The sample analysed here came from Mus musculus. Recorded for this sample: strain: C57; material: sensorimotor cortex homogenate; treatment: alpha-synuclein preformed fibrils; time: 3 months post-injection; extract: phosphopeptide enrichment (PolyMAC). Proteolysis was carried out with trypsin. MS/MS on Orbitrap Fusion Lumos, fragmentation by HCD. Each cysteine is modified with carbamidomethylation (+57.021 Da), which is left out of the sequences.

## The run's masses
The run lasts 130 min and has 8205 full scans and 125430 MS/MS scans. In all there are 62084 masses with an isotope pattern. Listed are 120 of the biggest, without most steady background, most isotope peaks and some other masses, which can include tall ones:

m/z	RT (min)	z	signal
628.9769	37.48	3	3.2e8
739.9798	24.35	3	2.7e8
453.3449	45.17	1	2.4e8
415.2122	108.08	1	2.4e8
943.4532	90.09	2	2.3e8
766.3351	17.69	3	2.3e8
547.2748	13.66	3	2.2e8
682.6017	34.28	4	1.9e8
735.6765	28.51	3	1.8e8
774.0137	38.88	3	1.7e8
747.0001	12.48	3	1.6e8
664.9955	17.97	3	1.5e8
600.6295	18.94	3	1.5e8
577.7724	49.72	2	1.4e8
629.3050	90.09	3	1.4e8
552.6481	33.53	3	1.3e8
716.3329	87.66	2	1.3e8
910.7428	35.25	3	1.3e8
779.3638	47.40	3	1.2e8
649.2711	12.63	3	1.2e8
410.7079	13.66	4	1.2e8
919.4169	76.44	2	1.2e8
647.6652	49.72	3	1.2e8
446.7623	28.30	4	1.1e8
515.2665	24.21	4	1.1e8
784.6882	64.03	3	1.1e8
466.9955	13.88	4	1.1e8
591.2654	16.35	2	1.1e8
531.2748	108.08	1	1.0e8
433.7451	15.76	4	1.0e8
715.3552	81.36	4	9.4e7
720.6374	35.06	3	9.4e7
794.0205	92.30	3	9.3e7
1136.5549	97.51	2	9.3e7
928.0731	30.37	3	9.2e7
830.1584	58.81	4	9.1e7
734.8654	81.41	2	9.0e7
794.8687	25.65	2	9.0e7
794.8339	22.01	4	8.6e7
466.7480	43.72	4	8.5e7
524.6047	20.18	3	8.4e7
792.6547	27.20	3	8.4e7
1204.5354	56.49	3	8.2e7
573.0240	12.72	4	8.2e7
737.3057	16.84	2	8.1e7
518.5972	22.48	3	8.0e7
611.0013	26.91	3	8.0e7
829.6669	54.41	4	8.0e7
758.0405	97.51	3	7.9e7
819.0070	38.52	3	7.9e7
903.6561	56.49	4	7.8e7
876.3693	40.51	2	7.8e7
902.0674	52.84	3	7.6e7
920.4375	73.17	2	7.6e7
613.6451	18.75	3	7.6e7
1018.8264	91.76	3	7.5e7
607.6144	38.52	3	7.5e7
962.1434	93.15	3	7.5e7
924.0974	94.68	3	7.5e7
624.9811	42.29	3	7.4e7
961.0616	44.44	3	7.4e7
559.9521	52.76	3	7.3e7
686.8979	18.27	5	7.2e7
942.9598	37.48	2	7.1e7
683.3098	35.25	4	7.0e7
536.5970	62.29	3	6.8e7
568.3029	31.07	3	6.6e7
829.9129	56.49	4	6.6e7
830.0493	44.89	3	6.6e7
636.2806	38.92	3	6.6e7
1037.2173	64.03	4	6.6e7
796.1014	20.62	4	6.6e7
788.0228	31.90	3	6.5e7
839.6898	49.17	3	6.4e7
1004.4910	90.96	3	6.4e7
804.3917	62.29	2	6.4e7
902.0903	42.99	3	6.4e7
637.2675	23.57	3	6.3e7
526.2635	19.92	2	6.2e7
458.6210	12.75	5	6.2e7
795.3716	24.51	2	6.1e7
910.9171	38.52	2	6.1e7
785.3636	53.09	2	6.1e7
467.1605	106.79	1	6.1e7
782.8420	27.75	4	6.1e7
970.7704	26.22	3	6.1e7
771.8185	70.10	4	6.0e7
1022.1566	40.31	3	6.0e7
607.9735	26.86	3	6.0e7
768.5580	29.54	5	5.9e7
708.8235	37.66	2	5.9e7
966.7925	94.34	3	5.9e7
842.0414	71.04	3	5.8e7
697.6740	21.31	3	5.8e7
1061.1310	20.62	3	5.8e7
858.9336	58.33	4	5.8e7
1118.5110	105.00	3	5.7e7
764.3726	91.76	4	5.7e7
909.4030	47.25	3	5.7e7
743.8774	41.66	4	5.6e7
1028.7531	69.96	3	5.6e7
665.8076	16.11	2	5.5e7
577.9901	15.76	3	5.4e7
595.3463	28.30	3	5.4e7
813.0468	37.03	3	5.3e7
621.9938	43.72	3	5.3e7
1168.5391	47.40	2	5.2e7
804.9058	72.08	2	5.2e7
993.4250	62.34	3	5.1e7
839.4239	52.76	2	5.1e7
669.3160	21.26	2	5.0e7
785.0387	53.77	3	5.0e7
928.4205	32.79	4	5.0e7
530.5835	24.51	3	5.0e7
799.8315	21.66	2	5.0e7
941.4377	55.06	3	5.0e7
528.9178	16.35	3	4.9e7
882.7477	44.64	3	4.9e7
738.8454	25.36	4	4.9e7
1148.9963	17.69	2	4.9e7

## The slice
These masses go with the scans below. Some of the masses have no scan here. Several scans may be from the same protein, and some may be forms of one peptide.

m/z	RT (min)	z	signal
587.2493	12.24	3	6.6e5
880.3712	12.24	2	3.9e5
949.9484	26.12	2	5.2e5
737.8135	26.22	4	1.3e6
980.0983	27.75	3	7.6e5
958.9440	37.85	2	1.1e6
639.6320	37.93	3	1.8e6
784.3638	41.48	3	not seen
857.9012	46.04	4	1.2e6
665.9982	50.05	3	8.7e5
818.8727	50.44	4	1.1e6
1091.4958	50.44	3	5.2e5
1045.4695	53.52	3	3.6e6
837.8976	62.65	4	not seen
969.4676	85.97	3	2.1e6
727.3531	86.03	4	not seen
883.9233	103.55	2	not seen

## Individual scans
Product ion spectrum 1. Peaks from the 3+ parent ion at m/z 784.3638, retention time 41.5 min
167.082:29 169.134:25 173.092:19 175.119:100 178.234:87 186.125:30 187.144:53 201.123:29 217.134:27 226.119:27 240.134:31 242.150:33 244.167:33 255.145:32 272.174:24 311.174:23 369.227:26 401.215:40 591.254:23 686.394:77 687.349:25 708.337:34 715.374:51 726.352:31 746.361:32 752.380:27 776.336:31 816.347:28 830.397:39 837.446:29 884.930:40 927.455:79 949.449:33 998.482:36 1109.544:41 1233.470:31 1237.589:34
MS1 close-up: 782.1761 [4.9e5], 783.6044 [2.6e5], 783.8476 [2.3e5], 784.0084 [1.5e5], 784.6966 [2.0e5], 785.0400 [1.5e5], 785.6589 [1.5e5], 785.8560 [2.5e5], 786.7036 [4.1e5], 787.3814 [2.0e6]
Marked peaks: 175.119 (y1), 242.150 (b2), 401.215 (y3), 715.374 (y7), 830.397 (y8), 884.930 (y17-H3PO4²⁺), 927.455 (y9), 998.482 (b9-H2O)
Plausible peptides:
1. IQQDSGCKVQIS(+79.97)PDSGGLPER [high, 90%]
From: Far upstream element-binding protein 2 (Khsrp, Q3U0V1)

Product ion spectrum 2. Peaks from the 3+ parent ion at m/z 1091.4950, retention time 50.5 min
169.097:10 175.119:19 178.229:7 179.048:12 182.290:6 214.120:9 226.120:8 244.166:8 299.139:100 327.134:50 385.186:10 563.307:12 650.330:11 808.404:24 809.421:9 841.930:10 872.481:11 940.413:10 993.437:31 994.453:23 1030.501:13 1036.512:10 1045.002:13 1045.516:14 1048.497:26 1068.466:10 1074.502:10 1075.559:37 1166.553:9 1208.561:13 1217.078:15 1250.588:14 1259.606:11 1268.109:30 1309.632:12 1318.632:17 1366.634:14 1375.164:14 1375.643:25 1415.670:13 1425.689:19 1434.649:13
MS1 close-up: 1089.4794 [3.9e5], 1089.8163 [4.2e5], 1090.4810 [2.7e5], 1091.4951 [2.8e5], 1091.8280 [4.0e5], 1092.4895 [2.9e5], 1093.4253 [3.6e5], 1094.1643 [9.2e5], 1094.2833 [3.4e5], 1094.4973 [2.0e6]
Marked peaks: 175.119 (y1), 214.120 (int. VN), 299.139 (a2), 327.134 (b2), 563.307 (y5), 650.330 (y6), 808.404 (y8), 940.413 (b8-NH3), 1045.002 (y20-H3PO4²⁺), 1068.466 (b9-H2O), 1075.559 (y11), 1166.553 (y22-H3PO4²⁺), 1217.078 (y23-H3PO4²⁺), 1318.632 (y14-H3PO4), 1375.164 (y26-H3PO4²⁺)
Plausible peptides:
1. YYVNTTTNETTWERPSSS(+79.97)PGISASPGPHR [moderate, 65%]
2. YYVNTTTNETTWERPS(+79.97)SSPGISASPGPHR [very low, 10%]
3. YYVNTTTNETTWERPSS(+79.97)SPGISASPGPHR [very low, 5%]
4. YYVNTTTNET(+79.97)TWERPSSSPGISASPGPHR [very low, 5%]
Too few site-determining ions to place the modification firmly.
From: Growth arrest-specific protein 7 (Gas7, F6QB26)

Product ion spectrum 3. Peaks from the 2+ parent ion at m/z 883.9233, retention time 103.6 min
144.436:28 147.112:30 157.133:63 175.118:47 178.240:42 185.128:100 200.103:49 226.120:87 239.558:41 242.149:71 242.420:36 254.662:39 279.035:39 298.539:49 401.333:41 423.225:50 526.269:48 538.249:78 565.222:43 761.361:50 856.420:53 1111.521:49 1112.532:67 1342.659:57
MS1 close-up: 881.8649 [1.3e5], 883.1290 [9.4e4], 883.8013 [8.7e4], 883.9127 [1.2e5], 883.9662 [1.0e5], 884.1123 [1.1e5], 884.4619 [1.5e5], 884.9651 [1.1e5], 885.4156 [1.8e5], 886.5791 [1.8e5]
Marked peaks: none made
Plausible peptides: none found

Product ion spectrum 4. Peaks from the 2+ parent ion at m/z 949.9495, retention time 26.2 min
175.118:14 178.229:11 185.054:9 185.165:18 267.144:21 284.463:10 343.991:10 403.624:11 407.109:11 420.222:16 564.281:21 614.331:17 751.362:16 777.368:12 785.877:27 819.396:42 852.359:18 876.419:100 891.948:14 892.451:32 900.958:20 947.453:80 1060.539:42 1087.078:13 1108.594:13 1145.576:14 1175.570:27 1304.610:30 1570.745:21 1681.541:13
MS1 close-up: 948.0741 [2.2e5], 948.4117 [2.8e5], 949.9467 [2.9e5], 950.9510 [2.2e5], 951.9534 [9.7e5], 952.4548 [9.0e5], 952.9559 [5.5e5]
Marked peaks: 175.118 (y1), 185.165 (a2), 420.222 (y4), 564.281 (y6), 751.362 (y16-H3PO4²⁺), 819.396 (y9), 876.419 (y10), 900.958 (p-H3PO4²⁺), 947.453 (y11), 1060.539 (y12), 1175.570 (y13), 1304.610 (y14)
Plausible peptides:
1. LVSS(+79.97)KEDLAGPSAGSSSAR [moderate, 65%]
2. LVS(+79.97)SKEDLAGPSAGSSSAR [very low, 35%]
Too few site-determining ions to place the modification firmly.
From: Ras-specific guanine nucleotide-releasing factor RalGPS1 (Ralgps1, A2AR50)

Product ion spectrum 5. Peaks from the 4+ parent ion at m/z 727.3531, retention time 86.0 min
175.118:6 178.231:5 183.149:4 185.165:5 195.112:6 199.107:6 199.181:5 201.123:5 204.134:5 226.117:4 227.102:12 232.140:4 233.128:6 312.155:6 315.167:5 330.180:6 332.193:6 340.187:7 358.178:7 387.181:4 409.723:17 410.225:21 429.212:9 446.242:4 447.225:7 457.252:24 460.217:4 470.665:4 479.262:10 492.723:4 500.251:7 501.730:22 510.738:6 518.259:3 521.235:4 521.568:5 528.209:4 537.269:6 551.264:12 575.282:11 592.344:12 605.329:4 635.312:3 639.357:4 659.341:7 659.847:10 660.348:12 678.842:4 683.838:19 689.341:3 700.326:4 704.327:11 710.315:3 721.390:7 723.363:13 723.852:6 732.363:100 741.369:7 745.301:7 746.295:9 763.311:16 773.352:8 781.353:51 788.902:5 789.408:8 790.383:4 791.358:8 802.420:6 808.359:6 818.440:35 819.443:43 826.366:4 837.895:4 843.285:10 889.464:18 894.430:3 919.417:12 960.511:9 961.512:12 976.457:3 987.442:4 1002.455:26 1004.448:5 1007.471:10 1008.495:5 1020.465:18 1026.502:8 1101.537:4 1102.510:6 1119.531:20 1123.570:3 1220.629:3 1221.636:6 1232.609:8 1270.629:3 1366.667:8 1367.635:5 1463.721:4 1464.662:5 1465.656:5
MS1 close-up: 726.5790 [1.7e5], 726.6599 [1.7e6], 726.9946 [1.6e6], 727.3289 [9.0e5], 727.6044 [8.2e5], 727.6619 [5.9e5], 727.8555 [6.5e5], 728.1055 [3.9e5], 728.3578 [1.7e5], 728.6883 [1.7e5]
Marked peaks: 175.118 (y1), 195.112 (b2), 201.123 (int. TV), 226.117 (int. PQ), 232.140 (y2), 446.242 (b5), 457.252 (y4), 521.235 (y13³⁺), 521.568 (y13³⁺+i), 575.282 (b6), 635.312 (y11-H3PO4²⁺), 639.357 (y6-H3PO4), 683.838 (y12-H3PO4²⁺), 704.327 (b7), 732.363 (y13-H3PO4²⁺), 773.352 (b8-H2O), 781.353 (y13²⁺), 788.902 (y14-H3PO4²⁺), 789.408 (y14-H3PO4²⁺+i), 791.358 (b8), 802.420 (y7-H3PO4), 837.895 (y14²⁺), 889.464 (y8-H3PO4), 894.430 (y15²⁺), 919.417 (b9), 987.442 (y8), 1002.455 (b10-H2O), 1020.465 (b10), 1026.502 (y9-H3PO4), 1101.537 (b11-H2O), 1102.510 (b11-NH3), 1119.531 (b11), 1232.609 (b12), 1463.721 (y13-H3PO4), 1464.662 (y12), 1465.656 (y12+i)
Plausible peptides:
1. PPPPGEESQTVILPPGWHSYLS(+79.97)PQGR [very high, 98%]
From: Growth arrest-specific protein 7 (Gas7, F6QB26)

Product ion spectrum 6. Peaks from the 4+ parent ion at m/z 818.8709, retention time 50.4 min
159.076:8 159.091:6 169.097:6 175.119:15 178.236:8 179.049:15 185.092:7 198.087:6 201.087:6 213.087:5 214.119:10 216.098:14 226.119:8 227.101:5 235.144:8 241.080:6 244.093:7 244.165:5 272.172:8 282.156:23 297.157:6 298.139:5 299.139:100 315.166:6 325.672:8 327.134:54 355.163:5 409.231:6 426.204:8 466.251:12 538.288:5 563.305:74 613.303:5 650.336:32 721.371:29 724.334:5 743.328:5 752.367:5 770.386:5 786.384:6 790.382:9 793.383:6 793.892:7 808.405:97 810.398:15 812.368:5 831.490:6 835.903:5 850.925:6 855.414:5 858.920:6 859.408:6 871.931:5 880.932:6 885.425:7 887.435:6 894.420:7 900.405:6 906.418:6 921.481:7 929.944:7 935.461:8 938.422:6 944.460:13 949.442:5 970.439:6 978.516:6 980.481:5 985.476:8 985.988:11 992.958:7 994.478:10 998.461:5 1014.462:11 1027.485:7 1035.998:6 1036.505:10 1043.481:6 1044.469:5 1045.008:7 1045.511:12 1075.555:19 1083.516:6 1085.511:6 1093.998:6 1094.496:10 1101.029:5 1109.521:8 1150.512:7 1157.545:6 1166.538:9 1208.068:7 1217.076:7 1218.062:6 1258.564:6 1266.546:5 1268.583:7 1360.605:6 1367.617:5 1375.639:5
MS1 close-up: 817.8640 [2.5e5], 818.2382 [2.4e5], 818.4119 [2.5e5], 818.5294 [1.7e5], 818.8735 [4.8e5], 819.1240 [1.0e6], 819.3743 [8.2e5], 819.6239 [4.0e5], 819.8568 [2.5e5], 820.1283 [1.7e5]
Marked peaks: 159.076 (int. SA), 159.091 (imm. W), 175.119 (y1), 185.092 (int. PS), 198.087 (int. NT-H2O), 214.119 (int. VN), 216.098 (int. NT), 244.093 (int. NE), 282.156 (y5²⁺), 297.157 (int. VNT-H2O), 299.139 (a2), 315.166 (int. VNT), 325.672 (y6²⁺), 327.134 (b2), 409.231 (y3), 426.204 (b3), 466.251 (y4), 538.288 (y11²⁺), 563.305 (y5), 650.336 (y6), 721.371 (y7), 724.334 (b6-H2O), 808.405 (y8), 850.925 (y17-H3PO4²⁺), 921.481 (y9), 978.516 (y10), 992.958 (y18²⁺), 994.478 (y19-H3PO4²⁺), 1043.481 (y19²⁺), 1045.008 (y20-H3PO4²⁺), 1045.511 (y20-H3PO4²⁺+i), 1075.555 (y11), 1093.998 (y20²⁺), 1094.496 (y20²⁺+i), 1109.521 (y21-H3PO4²⁺), 1217.076 (y23-H3PO4²⁺)
Plausible peptides:
1. YYVNTTTNETTWERPSSS(+79.97)PGISASPGPHR [low, 60%]
2. YYVNTTTNETTWERPS(+79.97)SSPGISASPGPHR [very low, 20%]
3. YYVNTTTNETTWERPSS(+79.97)SPGISASPGPHR [very low, 20%]
Too few site-determining ions to place the modification firmly.
From: Growth arrest-specific protein 7 (Gas7, F6QB26)

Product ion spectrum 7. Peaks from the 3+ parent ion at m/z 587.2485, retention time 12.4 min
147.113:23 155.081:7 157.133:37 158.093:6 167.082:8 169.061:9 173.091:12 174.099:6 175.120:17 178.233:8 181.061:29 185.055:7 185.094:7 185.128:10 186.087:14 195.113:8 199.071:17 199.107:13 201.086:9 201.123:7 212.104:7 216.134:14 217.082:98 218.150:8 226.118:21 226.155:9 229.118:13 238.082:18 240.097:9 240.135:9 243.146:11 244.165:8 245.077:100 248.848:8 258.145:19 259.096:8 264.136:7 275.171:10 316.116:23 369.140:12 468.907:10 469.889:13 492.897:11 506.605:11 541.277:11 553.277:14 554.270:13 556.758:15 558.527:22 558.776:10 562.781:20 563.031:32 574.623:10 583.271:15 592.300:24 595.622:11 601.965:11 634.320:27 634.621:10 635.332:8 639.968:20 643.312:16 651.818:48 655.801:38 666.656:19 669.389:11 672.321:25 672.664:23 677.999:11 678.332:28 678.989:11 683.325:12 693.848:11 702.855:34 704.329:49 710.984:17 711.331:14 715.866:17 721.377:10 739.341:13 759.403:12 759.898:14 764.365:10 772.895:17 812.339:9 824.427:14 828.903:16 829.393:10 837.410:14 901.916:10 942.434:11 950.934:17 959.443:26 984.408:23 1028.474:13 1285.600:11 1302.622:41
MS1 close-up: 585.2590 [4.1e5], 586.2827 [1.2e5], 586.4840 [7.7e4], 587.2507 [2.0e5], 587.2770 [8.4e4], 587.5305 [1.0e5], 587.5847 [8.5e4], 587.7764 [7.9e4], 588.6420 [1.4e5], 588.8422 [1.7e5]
Marked peaks: 158.093 (a2), 169.061 (b2-NH3), 175.120 (y1), 186.087 (b2), 469.889 (y13³⁺), 553.277 (y4), 556.758 (y10²⁺), 655.801 (y12²⁺), 704.329 (y13²⁺), 812.339 (y7), 984.408 (y9)
Plausible peptides:
1. GQS(+79.97)PPTKDGGSDYQSR [high, 90%]
From: Misshapen-like kinase 1 (Mink1, Q9JM52)

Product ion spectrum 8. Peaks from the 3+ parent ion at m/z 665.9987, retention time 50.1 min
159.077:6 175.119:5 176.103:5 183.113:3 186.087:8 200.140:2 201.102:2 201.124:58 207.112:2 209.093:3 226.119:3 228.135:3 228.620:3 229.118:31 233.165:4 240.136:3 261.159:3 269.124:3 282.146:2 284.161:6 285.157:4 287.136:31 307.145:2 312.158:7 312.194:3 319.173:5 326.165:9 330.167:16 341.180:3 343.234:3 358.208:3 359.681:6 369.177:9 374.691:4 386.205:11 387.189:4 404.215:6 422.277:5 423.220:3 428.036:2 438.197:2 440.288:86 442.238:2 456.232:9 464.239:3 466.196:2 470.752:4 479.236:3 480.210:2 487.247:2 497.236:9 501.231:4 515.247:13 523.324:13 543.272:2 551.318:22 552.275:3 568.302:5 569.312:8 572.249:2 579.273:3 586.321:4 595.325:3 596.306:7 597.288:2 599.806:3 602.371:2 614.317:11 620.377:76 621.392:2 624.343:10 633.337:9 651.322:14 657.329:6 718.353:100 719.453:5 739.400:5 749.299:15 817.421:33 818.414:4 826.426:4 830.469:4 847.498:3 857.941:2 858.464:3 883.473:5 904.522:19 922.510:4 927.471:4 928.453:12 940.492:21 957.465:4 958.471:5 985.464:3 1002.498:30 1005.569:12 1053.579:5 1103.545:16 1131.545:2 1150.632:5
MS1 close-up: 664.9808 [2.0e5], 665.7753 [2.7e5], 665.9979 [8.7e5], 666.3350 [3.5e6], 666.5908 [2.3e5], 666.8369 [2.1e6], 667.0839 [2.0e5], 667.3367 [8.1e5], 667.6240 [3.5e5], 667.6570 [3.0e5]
Marked peaks: 175.119 (y1), 228.620 (y4²⁺), 285.157 (y5²⁺), 319.173 (y3), 326.165 (b6-H3PO4²⁺), 374.691 (b7-H3PO4²⁺), 423.220 (b8-H3PO4²⁺), 442.238 (y9²⁺), 456.232 (y4), 470.752 (y10²⁺), 569.312 (y5), 624.343 (y13²⁺), 633.337 (p-H3PO4³⁺), 651.322 (b6-H3PO4), 749.299 (b6), 858.464 (y17²⁺), 883.473 (y9), 940.492 (y10), 1053.579 (y11), 1150.632 (y12)
Plausible peptides:
1. (+42.01)-AS(+79.97)PSRQPPLGGSGLLHGSR [high, 85%]
From: LysM and putative peptidoglycan-binding domain-containing protein 1 (Lysmd1, Q9D0E3)

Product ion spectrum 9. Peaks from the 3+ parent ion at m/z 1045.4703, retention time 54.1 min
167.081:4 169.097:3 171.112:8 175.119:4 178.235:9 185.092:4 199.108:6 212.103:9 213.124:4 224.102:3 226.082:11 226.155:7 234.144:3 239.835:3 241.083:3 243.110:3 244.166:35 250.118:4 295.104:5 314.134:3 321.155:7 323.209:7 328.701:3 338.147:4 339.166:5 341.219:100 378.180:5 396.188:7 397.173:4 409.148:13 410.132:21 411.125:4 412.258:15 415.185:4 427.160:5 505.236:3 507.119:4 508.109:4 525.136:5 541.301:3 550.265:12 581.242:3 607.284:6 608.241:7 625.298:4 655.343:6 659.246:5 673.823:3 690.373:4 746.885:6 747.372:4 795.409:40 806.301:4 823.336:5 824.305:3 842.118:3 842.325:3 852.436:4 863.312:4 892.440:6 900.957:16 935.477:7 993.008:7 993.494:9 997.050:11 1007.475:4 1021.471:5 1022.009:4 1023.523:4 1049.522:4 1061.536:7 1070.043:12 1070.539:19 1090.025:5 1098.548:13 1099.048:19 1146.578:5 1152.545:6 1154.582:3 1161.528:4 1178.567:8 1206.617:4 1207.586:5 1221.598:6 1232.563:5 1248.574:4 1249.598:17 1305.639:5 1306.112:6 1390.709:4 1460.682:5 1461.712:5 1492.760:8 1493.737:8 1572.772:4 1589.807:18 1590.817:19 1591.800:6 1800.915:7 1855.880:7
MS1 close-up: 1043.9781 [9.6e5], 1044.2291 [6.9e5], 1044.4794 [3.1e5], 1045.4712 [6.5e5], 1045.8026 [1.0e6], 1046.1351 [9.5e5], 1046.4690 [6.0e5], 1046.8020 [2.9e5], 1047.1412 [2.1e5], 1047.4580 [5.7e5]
Marked peaks: 167.081 (int. PS-H2O), 169.097 (int. AP), 171.112 (y3²⁺), 185.092 (int. PS), 199.108 (int. PT), 212.103 (int. PN), 226.082 (b2-NH3), 226.155 (y2-H2O), 243.110 (b2), 244.166 (y2), 314.134 (int. DPT), 323.209 (y3-H2O), 339.166 (int. PGPS), 341.219 (y3), 396.188 (int. PSPN), 412.258 (y4), 415.185 (int. PTSE), 427.160 (b4-H3PO4), 508.109 (b4-NH3), 525.136 (b4), 541.301 (y5), 550.265 (int. PGPSPN), 655.343 (y6), 746.885 (y13²⁺), 795.409 (y14²⁺), 852.436 (y15²⁺), 892.440 (y16-NH3²⁺), 900.957 (y16²⁺), 935.477 (y17-H2O²⁺), 993.008 (y18²⁺), 1023.523 (y9), 1061.536 (y20-NH3²⁺), 1070.043 (y20²⁺), 1070.539 (y20²⁺+i), 1090.025 (y21-NH3²⁺), 1098.548 (y21²⁺), 1099.048 (y21²⁺+i), 1248.574 (b24-H3PO4²⁺), 1305.639 (y25²⁺), 1492.760 (y13), 1572.772 (y14-NH3), 1589.807 (y14), 1590.817 (y14+i), 1800.915 (y16)
Plausible peptides:
1. QNS(+79.97)DPTSEGPGPSPNPPSWVRPDNEAPPK [very high, 99%]
From: Misshapen-like kinase 1 (Mink1, Q9JM52)

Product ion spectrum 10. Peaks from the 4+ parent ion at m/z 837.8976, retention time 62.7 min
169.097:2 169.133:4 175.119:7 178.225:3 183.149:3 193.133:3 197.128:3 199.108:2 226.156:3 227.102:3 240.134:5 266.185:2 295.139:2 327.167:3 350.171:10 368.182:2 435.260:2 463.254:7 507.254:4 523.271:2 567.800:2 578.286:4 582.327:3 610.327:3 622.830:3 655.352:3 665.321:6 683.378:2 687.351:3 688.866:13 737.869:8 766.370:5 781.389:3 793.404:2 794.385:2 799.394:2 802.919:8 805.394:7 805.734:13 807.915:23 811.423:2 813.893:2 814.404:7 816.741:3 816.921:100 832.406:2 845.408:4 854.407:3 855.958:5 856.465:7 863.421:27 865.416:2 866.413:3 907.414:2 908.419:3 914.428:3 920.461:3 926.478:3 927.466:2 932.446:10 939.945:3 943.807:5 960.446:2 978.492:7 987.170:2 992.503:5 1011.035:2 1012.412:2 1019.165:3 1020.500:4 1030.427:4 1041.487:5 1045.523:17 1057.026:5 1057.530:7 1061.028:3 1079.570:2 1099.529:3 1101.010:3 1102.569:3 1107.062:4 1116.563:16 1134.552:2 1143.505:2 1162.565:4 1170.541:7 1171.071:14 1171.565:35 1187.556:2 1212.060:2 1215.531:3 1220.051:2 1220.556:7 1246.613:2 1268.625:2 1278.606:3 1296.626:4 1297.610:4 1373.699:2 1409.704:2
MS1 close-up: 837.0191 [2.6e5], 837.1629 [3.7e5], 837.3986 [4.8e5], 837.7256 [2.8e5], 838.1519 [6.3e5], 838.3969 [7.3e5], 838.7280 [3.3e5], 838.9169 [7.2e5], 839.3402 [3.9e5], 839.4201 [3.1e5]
Marked peaks: none made
Plausible peptides: no peptide assigned

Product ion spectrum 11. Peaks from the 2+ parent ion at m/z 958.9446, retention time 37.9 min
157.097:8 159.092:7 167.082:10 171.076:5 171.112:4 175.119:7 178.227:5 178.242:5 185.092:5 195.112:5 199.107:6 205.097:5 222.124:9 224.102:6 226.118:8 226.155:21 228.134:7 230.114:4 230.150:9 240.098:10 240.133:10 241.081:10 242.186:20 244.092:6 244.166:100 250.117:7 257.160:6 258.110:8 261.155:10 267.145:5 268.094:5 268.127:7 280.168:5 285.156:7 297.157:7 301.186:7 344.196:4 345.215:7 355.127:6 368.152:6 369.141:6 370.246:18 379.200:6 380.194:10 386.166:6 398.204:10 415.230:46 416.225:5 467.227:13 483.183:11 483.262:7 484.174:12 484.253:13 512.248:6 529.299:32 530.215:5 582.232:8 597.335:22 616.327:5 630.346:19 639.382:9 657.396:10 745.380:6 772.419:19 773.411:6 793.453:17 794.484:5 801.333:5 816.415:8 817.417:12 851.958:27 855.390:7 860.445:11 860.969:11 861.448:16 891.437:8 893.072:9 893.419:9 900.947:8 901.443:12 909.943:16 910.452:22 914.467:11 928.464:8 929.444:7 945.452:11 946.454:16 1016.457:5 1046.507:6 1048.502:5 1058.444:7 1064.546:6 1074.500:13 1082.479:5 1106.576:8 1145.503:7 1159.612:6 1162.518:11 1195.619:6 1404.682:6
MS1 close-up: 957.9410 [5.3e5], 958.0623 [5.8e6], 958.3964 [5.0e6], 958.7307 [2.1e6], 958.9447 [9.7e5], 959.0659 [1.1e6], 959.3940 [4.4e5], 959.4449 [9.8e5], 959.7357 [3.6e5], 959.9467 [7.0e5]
Marked peaks: 157.097 (b2), 228.134 (b3), 261.155 (y2), 297.157 (b4-H2O), 398.204 (b5-H2O), 415.230 (y4), 484.253 (y5-H3PO4), 582.232 (y5), 597.335 (y6-H3PO4), 639.382 (b7-H2O), 657.396 (b7), 772.419 (b8), 793.453 (y8-H3PO4), 891.437 (y8), 909.943 (p-H3PO4²⁺), 910.452 (p-H3PO4²⁺+i), 928.464 (b10-H3PO4), 1058.444 (y9), 1162.518 (y11-H3PO4), 1404.682 (b14-H3PO4)
Plausible peptides:
1. VGASTKLDSS(+79.97)PVLS(+79.97)PGNK [high, 85%]
2. VGASTKLDS(+79.97)SPVLS(+79.97)PGNK [very low, 15%]
Too few site-determining ions to place the modification firmly.
From: Misshapen-like kinase 1 (Mink1, Q9JM52)

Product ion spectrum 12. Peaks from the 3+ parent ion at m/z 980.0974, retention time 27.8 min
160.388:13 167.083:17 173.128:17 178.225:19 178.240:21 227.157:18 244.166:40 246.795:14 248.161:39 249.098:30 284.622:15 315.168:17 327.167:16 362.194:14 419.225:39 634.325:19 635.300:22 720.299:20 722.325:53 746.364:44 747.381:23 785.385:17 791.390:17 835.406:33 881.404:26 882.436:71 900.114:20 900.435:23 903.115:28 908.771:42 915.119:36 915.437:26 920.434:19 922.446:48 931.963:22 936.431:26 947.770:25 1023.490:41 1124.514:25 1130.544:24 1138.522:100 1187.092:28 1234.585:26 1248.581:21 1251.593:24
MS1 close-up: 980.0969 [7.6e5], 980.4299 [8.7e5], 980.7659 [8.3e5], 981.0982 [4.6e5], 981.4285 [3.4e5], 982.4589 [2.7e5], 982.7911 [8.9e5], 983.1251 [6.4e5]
Marked peaks: 173.128 (a2), 248.161 (y2), 315.168 (int. AKD), 419.225 (y4), 635.300 (y6), 720.299 (b7-H2O), 722.325 (y7), 746.364 (y15²⁺), 835.406 (y8), 922.446 (y9), 1023.490 (y10), 1138.522 (y11)
Plausible peptides:
1. LSTS(+79.97)PATRDEAAS(+79.97)PGAKDTSLSSEGNTK [low, 40%]
2. LS(+79.97)TS(+79.97)PATRDEAASPGAKDTSLSSEGNTK [very low, 15%]
3. LS(+79.97)TSPATRDEAAS(+79.97)PGAKDTSLSSEGNTK [very low, 10%]
4. LST(+79.97)S(+79.97)PATRDEAASPGAKDTSLSSEGNTK [very low, 5%]
Too few site-determining ions to place the modification firmly.
From: Transcription factor 20 (Tcf20, Q9EPQ8), if the peptide is right

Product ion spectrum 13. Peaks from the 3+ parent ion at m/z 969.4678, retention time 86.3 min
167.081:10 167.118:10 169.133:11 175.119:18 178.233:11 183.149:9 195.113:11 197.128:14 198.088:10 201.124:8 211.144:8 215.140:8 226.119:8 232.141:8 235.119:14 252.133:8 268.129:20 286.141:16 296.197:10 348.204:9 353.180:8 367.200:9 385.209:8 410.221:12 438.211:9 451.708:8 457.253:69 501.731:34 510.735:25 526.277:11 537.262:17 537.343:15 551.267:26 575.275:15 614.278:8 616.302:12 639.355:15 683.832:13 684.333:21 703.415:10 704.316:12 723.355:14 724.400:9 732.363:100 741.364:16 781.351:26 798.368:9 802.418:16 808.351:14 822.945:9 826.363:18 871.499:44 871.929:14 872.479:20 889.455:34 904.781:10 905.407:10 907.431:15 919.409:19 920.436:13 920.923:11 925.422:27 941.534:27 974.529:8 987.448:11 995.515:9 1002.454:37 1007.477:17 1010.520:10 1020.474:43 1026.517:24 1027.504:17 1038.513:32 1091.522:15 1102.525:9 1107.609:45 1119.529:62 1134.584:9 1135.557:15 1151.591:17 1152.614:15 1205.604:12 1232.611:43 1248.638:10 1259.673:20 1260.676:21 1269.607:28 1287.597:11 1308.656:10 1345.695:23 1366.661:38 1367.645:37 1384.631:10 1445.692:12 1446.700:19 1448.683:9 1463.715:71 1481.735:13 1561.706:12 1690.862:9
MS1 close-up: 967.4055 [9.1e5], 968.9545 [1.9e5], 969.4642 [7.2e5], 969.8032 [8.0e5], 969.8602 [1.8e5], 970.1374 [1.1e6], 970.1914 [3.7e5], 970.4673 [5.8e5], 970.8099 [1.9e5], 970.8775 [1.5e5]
The same neutral mass as scan 5, in a different charge state and at about the same time. The peaks in common include that scan's b10, b11, b12, y1, y2, y4, y8 and y13²⁺.
Marked peaks: 167.118 (a2), 175.119 (y1), 183.149 (int. LP-CO), 195.113 (b2), 201.124 (int. TV), 211.144 (int. LP), 226.119 (int. PQ), 232.141 (y2), 252.133 (int. PPG), 438.211 (int. PPGW), 457.253 (y4), 526.277 (y5-H3PO4), 575.275 (b6), 639.355 (y6-H3PO4), 683.832 (y12-H3PO4²⁺), 684.333 (y12-H3PO4²⁺+i), 704.316 (b7), 732.363 (y13-H3PO4²⁺), 781.351 (y13²⁺), 802.418 (y7-H3PO4), 889.455 (y8-H3PO4), 919.409 (b9), 987.448 (y8), 1002.454 (b10-H2O), 1020.474 (b10), 1026.517 (y9-H3PO4), 1102.525 (b11-NH3), 1119.529 (b11), 1232.611 (b12), 1269.607 (y11-H3PO4), 1345.695 (b13), 1366.661 (b25²⁺), 1463.715 (y13-H3PO4), 1561.706 (y13)
Plausible peptides:
1. PPPPGEESQTVILPPGWHSYLS(+79.97)PQGR [very high, 99%]
From: Growth arrest-specific protein 7 (Gas7, F6QB26)

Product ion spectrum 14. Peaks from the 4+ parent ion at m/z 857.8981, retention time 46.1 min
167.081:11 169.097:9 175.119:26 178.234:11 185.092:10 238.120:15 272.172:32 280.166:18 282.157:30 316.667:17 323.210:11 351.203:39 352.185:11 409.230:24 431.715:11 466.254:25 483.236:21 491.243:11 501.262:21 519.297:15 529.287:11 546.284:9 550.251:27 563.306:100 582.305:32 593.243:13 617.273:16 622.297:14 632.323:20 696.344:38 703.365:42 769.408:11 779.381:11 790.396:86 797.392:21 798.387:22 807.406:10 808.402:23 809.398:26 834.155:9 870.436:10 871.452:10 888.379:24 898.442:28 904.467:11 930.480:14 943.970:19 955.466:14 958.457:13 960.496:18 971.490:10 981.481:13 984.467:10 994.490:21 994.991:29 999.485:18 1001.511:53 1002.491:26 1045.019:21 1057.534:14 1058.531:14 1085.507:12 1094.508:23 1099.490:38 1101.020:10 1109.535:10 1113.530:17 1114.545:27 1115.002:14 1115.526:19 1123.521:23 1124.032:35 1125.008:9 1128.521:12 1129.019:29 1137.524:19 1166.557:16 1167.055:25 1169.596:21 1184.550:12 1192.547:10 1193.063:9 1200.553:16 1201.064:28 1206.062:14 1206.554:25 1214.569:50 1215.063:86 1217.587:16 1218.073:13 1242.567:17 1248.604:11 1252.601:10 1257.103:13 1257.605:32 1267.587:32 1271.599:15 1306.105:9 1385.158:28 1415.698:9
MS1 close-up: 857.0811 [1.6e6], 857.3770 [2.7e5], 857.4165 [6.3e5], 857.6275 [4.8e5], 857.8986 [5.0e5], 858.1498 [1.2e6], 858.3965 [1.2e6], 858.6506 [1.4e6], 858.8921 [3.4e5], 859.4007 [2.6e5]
Marked peaks: 167.081 (int. PS-H2O), 175.119 (y1), 185.092 (int. PS), 282.157 (y5²⁺), 316.667 (y6-H3PO4²⁺), 352.185 (y7-H3PO4²⁺), 409.230 (y3), 466.254 (y4), 483.236 (b3), 491.243 (b8-H2O²⁺), 529.287 (y11-H3PO4²⁺), 546.284 (y5-NH3), 563.306 (y5), 582.305 (b4), 632.323 (y6-H3PO4), 696.344 (b5), 703.365 (y7-H3PO4), 779.381 (b6-H2O), 790.396 (y8-H3PO4), 797.392 (b6), 888.379 (y8), 898.442 (b7), 943.970 (y18-H3PO4²⁺), 958.457 (b15²⁺), 960.496 (y10-H3PO4), 971.490 (a8), 981.481 (b8-H2O), 994.490 (y19-H3PO4²⁺), 994.991 (y19-H3PO4²⁺+i), 999.485 (b8), 1045.019 (y20-H3PO4²⁺), 1057.534 (y11-H3PO4), 1058.531 (y11-H3PO4+i), 1085.507 (b29³⁺), 1109.535 (y21-H3PO4²⁺), 1113.530 (b9), 1128.521 (b19-H2O²⁺), 1129.019 (b19-NH3²⁺), 1137.524 (b19²⁺), 1166.557 (y22-H3PO4²⁺), 1167.055 (y22-H3PO4²⁺+i), 1206.062 (b21-NH3²⁺), 1206.554 (y22-H2O²⁺), 1214.569 (b21²⁺), 1215.063 (b21²⁺+i), 1242.567 (b10), 1267.587 (y24-H3PO4²⁺), 1306.105 (b23-NH3²⁺), 1415.698 (y15-H3PO4)
Plausible peptides:
1. RYYVNTTTNETTWERPSSSPGISAS(+79.97)PGPHR [very high, 99%]
From: Growth arrest-specific protein 7 (Gas7, F6QB26)

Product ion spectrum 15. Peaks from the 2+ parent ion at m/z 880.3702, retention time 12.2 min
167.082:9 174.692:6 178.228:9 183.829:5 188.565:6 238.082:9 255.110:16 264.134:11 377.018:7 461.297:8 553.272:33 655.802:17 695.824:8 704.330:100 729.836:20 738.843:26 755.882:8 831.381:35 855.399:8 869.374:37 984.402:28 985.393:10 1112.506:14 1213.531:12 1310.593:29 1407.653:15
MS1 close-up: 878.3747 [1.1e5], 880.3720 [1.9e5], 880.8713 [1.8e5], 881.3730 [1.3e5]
Same neutral mass as scan 7, at another charge and at about the same time. Shared peaks include scan 7's y4, y9, y12²⁺ and y13²⁺.
Marked peaks: 255.110 (b3-H3PO4), 553.272 (y4), 655.802 (y12²⁺), 704.330 (y13²⁺), 738.843 (y14-H3PO4²⁺), 831.381 (p-H3PO4²⁺), 869.374 (y8), 984.402 (y9), 1112.506 (y10), 1213.531 (y11), 1310.593 (y12), 1407.653 (y13)
Plausible peptides:
1. GQS(+79.97)PPTKDGGSDYQSR [very high, 99%]
From: Misshapen-like kinase 1 (Mink1, Q9JM52)

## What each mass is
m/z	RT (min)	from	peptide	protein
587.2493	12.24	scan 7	GQS(+79.97)PPTKDGGSDYQSR	Mink1
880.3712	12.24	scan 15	GQS(+79.97)PPTKDGGSDYQSR	Mink1
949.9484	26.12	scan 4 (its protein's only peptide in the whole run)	LVSS(+79.97)KEDLAGPSAGSSSAR (site uncertain)	Ralgps1 (rests on one peptide)
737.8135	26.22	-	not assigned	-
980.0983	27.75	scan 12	LSTS(+79.97)PATRDEAAS(+79.97)PGAKDTSLSSEGNTK (only a guess)	Tcf20, if the peptide is right
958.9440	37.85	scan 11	VGASTKLDSS(+79.97)PVLS(+79.97)PGNK (site uncertain)	Mink1
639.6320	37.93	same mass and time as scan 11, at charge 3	VGASTKLDSS(+79.97)PVLS(+79.97)PGNK (site uncertain)	Mink1
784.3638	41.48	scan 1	IQQDSGCKVQIS(+79.97)PDSGGLPER	Khsrp
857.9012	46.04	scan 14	RYYVNTTTNETTWERPSSSPGISAS(+79.97)PGPHR	Gas7
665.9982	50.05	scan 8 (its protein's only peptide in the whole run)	(+42.01)-AS(+79.97)PSRQPPLGGSGLLHGSR	Lysmd1 (rests on one peptide)
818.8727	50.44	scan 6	YYVNTTTNETTWERPSSS(+79.97)PGISASPGPHR (site uncertain)	Gas7
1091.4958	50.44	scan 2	YYVNTTTNETTWERPSSS(+79.97)PGISASPGPHR (site uncertain)	Gas7
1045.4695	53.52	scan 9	QNS(+79.97)DPTSEGPGPSPNPPSWVRPDNEAPPK	Mink1
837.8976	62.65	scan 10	not assigned	-
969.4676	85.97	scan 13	PPPPGEESQTVILPPGWHSYLS(+79.97)PQGR	Gas7
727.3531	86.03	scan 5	PPPPGEESQTVILPPGWHSYLS(+79.97)PQGR	Gas7
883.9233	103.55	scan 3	not assigned	-

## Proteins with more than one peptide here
- Scans 2, 5, 6, 13 and 14: 3 peptides of Growth arrest-specific protein 7 (Gas7, F6QB26). These scans cover residues 67-122 of its 476 residues.
- Scans 7, 9, 11 and 15: 3 peptides of Misshapen-like kinase 1 (Mink1, Q9JM52). These scans cover residues 642-670, 737-754 and 901-916 of its 1308 residues.